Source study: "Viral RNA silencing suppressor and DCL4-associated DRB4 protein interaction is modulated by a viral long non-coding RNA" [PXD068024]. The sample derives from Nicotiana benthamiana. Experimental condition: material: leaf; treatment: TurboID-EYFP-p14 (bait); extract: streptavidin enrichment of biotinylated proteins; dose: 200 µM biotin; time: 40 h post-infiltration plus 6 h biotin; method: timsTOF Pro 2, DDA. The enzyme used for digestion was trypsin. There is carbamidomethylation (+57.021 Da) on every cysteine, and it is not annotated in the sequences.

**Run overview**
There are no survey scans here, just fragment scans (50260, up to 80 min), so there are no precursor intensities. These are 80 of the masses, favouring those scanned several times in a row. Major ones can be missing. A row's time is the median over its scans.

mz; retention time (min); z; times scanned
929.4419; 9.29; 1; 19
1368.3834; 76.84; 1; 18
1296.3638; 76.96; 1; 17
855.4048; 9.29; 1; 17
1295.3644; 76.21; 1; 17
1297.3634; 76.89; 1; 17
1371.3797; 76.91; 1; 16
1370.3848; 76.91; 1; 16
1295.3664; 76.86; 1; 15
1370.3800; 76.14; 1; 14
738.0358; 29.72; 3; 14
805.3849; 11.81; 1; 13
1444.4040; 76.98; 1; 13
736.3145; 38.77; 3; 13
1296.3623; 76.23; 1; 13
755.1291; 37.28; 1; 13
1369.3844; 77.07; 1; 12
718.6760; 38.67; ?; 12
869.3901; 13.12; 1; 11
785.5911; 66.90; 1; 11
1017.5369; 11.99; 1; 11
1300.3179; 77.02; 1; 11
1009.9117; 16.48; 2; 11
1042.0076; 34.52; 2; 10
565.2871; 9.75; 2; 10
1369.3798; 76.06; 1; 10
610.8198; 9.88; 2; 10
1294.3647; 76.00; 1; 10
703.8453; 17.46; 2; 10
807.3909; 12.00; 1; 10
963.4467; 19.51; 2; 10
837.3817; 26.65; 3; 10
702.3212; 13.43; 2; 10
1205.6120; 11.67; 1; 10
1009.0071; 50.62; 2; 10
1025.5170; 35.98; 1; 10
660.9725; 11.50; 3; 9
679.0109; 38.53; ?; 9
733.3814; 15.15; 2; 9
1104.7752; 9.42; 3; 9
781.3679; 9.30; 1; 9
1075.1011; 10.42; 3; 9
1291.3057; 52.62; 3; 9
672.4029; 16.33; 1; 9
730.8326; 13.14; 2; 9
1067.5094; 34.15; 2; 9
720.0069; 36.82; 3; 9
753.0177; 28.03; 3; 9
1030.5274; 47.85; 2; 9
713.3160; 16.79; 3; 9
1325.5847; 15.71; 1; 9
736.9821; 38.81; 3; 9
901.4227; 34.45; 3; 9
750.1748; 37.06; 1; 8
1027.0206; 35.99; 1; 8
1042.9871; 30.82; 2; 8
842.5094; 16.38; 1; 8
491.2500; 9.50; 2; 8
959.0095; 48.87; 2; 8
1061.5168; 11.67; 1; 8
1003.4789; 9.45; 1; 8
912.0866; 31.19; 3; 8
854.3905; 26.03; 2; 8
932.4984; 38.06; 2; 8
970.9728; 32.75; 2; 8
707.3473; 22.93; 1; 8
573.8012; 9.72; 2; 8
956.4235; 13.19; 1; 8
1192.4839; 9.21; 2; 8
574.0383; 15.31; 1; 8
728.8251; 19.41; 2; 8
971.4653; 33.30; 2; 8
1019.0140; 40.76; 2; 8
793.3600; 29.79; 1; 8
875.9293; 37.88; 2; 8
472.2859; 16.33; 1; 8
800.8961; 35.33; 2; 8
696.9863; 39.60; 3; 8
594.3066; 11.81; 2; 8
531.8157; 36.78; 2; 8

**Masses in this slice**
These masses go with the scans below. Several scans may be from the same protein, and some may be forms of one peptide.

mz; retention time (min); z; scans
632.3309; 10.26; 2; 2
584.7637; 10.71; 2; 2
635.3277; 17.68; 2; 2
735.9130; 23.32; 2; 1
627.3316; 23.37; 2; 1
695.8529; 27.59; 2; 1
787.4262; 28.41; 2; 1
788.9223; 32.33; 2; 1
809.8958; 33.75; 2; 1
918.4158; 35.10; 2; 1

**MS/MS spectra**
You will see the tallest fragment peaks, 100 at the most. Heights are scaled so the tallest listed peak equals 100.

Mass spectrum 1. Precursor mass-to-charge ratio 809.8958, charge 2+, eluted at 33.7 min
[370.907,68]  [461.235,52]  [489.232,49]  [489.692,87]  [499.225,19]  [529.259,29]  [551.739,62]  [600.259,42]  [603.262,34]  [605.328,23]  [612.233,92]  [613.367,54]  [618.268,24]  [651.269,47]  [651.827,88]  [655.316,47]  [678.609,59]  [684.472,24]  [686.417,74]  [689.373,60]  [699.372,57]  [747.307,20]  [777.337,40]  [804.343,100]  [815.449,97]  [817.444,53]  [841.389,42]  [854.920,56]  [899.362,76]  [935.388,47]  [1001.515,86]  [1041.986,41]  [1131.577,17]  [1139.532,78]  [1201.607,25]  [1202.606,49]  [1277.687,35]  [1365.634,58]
Annotated peaks:
- y5, 613.367
- y7, 815.449
- y8, 1001.515
- y10, 1201.607
- y11^2+, 651.827
- b6, 489.232
- b7, 618.268
- b8, 804.343
- b9, 935.388
- b7-H2O, 600.259
- a6, 461.235
Rank 1: STAGTAEWMAPEVLR, 0.99
From: non-specific serine/threonine protein kinase (LOC104220001, A0A1U7VM95, Nicotiana sylvestris)

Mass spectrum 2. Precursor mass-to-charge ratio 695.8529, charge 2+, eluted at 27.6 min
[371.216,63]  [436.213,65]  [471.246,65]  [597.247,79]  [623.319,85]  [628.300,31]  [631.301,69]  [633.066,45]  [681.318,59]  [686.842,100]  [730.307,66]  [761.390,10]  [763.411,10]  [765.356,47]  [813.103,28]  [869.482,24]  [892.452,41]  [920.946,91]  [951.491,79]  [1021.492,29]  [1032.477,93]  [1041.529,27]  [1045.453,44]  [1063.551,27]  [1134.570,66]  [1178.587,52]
Annotated peaks:
- y6, 763.411
- y7, 892.452
- y8, 1021.492
- y9, 1134.570
- b6, 628.300
- y10-NH3^2+, 623.319
- b7-H2O, 681.318
- precursor-H2O^2+, 686.842
Rank 1: AGQLEEAEQFIR, 0.90
From: Pentatricopeptide repeat-containing protein At4g21065-like (LOC104216679, A0A1U7VT42, Nicotiana sylvestris)

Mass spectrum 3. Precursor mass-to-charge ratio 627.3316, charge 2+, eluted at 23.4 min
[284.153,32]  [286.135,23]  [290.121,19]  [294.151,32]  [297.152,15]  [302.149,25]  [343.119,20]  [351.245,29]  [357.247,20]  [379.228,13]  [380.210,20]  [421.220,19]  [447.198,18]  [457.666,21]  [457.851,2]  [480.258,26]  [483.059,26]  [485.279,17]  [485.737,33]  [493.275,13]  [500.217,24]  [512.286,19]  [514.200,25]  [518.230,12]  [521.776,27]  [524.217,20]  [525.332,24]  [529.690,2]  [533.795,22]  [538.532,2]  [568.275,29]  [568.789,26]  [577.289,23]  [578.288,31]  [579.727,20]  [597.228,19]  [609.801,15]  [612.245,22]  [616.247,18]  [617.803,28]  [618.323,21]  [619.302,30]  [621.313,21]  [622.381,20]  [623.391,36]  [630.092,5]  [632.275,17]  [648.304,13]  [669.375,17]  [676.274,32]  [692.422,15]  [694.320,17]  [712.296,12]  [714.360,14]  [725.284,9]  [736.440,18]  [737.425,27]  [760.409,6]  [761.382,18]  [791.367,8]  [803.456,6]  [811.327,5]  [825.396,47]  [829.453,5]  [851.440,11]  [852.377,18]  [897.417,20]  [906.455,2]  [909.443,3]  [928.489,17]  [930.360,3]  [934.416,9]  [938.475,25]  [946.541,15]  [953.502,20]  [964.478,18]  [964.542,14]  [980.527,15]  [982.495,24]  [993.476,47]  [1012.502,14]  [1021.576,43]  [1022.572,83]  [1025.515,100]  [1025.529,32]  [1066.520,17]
Annotated peaks:
- y3, 357.247
- y5, 525.332
- y6, 622.381
- y7, 736.440
- y9, 964.542
- y10, 1021.576
- b3, 290.121
- b5, 518.230
- b6, 632.275
- b9, 897.417
- y9-H2O, 946.541
- b5-H2O, 500.217
- b7-NH3, 712.296
- b10-NH3, 993.476
- precursor-H2O^2+, 618.323
Rank 1: TMGLDNPPAIPK, 0.99
From: ATP-dependent RNA helicase (LOC107780767, A0A1S3YXI7, Nicotiana tabacum)

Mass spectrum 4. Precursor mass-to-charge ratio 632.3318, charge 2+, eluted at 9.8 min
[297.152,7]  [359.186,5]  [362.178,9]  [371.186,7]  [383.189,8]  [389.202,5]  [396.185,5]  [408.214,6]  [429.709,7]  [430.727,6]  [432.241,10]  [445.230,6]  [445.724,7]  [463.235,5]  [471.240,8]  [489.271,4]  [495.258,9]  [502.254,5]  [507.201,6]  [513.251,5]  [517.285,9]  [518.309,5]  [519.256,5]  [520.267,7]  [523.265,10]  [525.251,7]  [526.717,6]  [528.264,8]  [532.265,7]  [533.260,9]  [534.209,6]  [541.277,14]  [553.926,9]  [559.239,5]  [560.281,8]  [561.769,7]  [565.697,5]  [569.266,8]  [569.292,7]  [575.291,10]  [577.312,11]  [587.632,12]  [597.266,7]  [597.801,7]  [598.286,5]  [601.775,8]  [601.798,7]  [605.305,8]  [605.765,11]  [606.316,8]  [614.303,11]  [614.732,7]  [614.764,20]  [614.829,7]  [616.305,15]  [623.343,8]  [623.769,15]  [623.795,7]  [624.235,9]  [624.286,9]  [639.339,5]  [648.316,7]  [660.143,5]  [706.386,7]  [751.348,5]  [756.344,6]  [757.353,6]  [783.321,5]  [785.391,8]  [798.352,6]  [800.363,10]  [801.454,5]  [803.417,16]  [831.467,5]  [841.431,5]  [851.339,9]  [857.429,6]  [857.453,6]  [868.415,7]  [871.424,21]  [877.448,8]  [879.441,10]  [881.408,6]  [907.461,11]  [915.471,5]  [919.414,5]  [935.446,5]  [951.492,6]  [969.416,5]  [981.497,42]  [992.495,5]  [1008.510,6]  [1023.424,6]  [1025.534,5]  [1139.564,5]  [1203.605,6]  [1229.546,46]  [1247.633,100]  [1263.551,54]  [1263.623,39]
Annotated peaks: nothing assigned
Rank 1: unknown

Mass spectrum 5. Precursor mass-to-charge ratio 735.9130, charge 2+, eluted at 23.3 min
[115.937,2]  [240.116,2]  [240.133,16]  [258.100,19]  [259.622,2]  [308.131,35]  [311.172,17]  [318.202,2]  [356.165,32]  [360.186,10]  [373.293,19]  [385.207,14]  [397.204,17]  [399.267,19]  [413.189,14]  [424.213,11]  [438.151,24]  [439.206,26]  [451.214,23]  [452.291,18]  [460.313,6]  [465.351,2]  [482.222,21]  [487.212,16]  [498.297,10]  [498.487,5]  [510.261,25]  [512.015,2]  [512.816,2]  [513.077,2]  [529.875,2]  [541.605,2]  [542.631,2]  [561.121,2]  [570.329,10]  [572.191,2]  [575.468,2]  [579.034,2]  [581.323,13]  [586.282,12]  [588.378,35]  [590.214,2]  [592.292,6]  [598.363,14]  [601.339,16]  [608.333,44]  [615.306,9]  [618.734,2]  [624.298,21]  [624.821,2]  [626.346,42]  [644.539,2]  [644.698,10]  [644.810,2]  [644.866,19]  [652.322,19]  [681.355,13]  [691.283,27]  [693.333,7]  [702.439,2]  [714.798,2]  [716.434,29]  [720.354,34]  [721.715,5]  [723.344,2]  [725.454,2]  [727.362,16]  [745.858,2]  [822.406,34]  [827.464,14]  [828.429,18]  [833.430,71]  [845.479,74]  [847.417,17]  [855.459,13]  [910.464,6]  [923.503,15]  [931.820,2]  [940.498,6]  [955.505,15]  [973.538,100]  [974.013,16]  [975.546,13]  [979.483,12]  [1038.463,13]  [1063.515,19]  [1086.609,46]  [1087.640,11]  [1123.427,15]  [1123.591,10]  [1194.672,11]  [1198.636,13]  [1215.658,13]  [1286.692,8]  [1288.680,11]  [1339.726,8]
Annotated peaks:
- y4, 460.313
- y5, 588.378
- y6, 716.434
- y7, 845.479
- y8, 973.538
- y9, 1086.609
- y10, 1215.658
- y10^2+, 608.333
- y11, 1286.692
- b4, 385.207
- b5, 498.297
- b6, 626.346
- y7-H2O, 827.464
- y8-H2O, 955.505
- y10-NH3, 1198.636
- y12-H2O, 1339.726
Rank 1: LAAEIQEQQSLLK, 0.99
From: Uncharacterized protein LOC104219299 (LOC104219299, A0A1U7VJM0, Nicotiana sylvestris)

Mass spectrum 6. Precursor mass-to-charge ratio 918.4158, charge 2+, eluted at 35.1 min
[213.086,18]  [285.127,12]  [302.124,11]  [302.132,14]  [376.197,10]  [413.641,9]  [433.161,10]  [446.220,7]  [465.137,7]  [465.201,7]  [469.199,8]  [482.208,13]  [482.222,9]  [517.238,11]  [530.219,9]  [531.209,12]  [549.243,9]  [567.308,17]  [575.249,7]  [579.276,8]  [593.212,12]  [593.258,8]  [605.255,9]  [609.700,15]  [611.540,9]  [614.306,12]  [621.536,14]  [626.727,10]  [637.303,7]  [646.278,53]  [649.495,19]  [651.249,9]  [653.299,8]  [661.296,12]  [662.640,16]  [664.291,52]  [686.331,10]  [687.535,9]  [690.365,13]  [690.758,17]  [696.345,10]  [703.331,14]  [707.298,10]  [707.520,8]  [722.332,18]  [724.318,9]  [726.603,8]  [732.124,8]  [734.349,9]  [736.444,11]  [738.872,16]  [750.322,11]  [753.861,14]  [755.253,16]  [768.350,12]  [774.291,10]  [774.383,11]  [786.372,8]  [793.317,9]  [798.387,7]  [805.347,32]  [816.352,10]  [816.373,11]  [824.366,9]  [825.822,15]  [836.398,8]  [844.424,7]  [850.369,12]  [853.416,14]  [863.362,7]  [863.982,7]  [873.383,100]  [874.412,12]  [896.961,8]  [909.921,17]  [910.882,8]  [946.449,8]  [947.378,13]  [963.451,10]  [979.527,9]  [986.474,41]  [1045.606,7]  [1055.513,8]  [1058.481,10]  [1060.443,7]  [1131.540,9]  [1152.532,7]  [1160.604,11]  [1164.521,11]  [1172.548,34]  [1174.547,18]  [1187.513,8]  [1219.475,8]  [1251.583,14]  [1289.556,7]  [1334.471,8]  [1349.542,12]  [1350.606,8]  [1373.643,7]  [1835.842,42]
Annotated peaks:
- y3, 376.197
- y5, 653.299
- y6, 816.373
- y7, 873.383
- y8, 986.474
- y9, 1172.548
- y11^2+, 686.331
- b3, 302.132
- b4, 465.201
- b5, 593.258
- b6, 664.291
- b7, 850.369
- b8, 963.451
- b2-H2O, 213.086
- b5-H2O, 575.249
- b6-H2O, 646.278
- b8-NH3, 946.449
- precursor-NH3^2+, 909.921
- precursor, 1835.842
- internal YQAW, 549.243
Rank 1: ETAYQAWLGYYNSNR, 0.99
From: ATP-dependent RNA helicase (LOC107780767, A0A1S3YXI7, Nicotiana tabacum)

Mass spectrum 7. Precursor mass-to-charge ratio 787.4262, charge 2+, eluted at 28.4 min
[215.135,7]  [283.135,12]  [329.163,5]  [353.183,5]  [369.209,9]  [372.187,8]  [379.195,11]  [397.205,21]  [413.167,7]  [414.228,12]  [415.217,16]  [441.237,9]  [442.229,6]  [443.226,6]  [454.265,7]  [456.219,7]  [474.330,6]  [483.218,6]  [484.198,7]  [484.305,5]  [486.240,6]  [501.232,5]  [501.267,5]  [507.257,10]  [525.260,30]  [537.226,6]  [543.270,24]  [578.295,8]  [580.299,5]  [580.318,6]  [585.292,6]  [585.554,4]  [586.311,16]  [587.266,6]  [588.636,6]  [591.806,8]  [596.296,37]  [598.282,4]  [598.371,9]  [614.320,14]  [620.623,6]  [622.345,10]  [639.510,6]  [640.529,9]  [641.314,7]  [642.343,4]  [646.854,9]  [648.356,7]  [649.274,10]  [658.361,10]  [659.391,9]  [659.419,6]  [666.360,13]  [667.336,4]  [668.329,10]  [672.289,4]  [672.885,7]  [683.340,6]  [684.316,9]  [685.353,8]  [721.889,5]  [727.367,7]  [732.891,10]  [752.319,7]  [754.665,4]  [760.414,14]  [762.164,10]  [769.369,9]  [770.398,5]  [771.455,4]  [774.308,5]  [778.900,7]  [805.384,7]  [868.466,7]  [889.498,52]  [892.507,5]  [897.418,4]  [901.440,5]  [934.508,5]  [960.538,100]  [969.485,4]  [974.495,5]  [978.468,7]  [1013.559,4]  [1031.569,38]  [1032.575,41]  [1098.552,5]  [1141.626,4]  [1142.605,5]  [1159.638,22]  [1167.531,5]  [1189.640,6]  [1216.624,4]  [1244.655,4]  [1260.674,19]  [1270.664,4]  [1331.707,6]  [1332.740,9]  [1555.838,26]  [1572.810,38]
Annotated peaks:
- y4, 474.330
- y6, 659.419
- y8, 889.498
- y9, 960.538
- y10, 1031.569
- y11, 1159.638
- y11^2+, 580.318
- y12, 1260.674
- y13, 1331.707
- y13^2+, 666.360
- b4, 415.217
- b5, 543.270
- b6, 614.320
- b7, 685.353
- y10-H2O, 1013.559
- y11-H2O, 1141.626
- y11-NH3, 1142.605
- b4-H2O, 397.205
- b5-H2O, 525.260
- b6-H2O, 596.296
- b7-H2O, 667.336
- b7-NH3, 668.329
- b8-NH3, 769.369
- b9-H2O, 897.418
- a2, 215.135
- precursor-NH3^2+, 778.900
- internal ATQA, 372.187
- y10 isotope, 1032.575
Rank 1: ELATQAATEANTLLK, 0.99
From: ATP-dependent RNA helicase (LOC107780767, A0A1S3YXI7, Nicotiana tabacum)

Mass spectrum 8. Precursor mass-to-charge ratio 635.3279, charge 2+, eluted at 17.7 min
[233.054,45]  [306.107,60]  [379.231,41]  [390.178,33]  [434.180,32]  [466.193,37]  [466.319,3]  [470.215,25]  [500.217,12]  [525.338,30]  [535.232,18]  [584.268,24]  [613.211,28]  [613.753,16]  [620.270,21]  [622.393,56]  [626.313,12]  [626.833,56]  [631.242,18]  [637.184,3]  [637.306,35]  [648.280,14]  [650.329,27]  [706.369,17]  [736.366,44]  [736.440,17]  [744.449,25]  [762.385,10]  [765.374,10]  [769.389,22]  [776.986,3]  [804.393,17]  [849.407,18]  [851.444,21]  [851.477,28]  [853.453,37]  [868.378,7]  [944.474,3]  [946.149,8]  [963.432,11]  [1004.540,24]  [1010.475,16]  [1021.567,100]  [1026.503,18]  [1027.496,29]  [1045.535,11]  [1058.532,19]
Relative to scan 3, the neutral mass is about 15.99 Da heavier. The peaks in common include that scan's y5, y6, y7 and y10. Moved by the same mass: that scan's b3 to 306.107.
Annotated peaks:
- y5, 525.338
- y6, 622.393
- y7, 736.440
- y8, 851.477
- y10, 1021.567
- b3, 306.107
- b10, 1026.503
- y10-NH3, 1004.540
- b6-CH4SO, 584.268
- b6-NH3, 631.242
- b9-CH4SO, 849.407
- precursor-H2O^2+, 626.313
Rank 1: TM[Oxidation]GLDNPPAIPK, 0.99
From: ATP-dependent RNA helicase (LOC107780767, A0A1S3YXI7, Nicotiana tabacum)

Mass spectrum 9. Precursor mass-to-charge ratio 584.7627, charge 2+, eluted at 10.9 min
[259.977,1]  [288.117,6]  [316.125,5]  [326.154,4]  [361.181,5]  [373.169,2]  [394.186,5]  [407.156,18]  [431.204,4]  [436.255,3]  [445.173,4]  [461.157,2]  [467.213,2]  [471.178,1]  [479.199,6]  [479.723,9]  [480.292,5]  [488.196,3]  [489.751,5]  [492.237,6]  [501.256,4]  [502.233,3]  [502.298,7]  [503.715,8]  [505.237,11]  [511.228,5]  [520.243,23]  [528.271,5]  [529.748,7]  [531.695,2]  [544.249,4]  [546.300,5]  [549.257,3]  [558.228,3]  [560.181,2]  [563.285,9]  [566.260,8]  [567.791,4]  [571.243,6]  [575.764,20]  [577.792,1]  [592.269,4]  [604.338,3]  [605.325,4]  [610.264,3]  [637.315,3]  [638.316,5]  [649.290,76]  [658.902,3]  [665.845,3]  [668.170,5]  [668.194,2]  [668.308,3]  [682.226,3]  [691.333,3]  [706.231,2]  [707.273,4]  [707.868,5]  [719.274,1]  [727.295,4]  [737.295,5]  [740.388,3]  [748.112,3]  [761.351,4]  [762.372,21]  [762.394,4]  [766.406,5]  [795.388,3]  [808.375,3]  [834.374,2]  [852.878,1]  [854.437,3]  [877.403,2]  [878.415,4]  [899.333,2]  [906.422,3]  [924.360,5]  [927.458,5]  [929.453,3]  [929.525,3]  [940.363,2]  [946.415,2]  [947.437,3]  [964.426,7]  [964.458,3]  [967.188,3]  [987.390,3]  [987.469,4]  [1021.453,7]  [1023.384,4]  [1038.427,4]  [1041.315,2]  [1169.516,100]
Annotated peaks:
- y3, 361.181
- y5, 505.237
- y6, 592.269
- y7, 649.290
- y8, 762.372
- y9, 877.403
- y10, 964.426
- y11, 1021.453
- y11^2+, 511.228
- b4, 407.156
- b5, 520.243
- y10-H2O, 946.415
- b5-H2O, 502.233
- precursor-H2O^2+, 575.764
- internal GSDI, 373.169
Rank 1: FGSDIGSGSEGR, 0.99
From: ATP-dependent RNA helicase (LOC107780767, A0A1S3YXI7, Nicotiana tabacum)

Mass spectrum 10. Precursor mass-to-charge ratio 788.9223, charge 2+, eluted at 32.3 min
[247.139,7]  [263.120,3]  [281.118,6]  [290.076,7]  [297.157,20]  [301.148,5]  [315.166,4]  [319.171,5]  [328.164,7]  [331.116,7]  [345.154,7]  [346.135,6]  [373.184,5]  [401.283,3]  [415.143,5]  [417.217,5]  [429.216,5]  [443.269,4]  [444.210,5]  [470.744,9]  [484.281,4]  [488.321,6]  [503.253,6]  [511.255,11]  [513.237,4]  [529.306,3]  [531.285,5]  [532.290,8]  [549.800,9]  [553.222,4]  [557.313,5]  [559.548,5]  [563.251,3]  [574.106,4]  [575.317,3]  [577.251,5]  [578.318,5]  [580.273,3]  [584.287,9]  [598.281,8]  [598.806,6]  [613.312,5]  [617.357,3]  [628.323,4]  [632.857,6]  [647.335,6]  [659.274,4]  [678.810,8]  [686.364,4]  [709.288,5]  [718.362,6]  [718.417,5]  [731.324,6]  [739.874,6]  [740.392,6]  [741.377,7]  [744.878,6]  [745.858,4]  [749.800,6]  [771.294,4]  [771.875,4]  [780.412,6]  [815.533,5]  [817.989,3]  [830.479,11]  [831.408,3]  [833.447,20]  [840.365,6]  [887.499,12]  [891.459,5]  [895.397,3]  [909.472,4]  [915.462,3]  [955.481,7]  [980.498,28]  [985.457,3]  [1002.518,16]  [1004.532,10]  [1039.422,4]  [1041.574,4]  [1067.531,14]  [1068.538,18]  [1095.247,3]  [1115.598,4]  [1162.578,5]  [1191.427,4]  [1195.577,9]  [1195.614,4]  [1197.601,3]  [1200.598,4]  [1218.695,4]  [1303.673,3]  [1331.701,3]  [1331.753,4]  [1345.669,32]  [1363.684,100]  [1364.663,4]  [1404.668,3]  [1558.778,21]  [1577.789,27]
Annotated peaks:
- y4, 531.285
- y7, 830.479
- y8, 887.499
- y9, 1002.518
- y10, 1115.598
- b5, 575.317
- b12, 1303.673
- y10-NH3^2+, 549.800
- b5-H2O, 557.313
- precursor-NH3^2+, 780.412
Rank 1: VFNTLDGSLVQEVR, 0.90
From: Autophagy-related protein 18a (LOC104227669, A0A1U7WLV9, Nicotiana sylvestris)

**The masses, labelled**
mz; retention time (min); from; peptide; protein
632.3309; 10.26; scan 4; unlabelled; -
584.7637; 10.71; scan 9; FGSDIGSGSEGR; ATP-dependent RNA helicase (A0A1S3YXI7)
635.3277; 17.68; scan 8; TM[Oxidation]GLDNPPAIPK; ATP-dependent RNA helicase (A0A1S3YXI7)
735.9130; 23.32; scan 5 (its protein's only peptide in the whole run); LAAEIQEQQSLLK; Uncharacterized protein LOC104219299 (A0A1U7VJM0) (rests on one peptide)
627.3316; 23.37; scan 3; TMGLDNPPAIPK; ATP-dependent RNA helicase (A0A1S3YXI7)
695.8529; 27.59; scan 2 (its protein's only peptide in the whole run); AGQLEEAEQFIR; Pentatricopeptide repeat-containing protein At4g21065-like (A0A1U7VT42) (rests on one peptide)
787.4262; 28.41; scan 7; ELATQAATEANTLLK; ATP-dependent RNA helicase (A0A1S3YXI7)
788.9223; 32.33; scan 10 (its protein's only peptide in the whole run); VFNTLDGSLVQEVR; Autophagy-related protein 18a (A0A1U7WLV9) (rests on one peptide)
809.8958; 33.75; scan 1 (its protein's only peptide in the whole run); STAGTAEWMAPEVLR; non-specific serine/threonine protein kinase (A0A1U7VM95) (rests on one peptide)
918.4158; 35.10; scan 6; ETAYQAWLGYYNSNR; ATP-dependent RNA helicase (A0A1S3YXI7)

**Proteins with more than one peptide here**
- Scans 3, 6, 7, 8 and 9: 4 peptides of ATP-dependent RNA helicase (LOC107780767, A0A1S3YXI7, Nicotiana tabacum). These scans cover residues 224-235, 494-508, 814-828 and 847-858 of its 875 residues.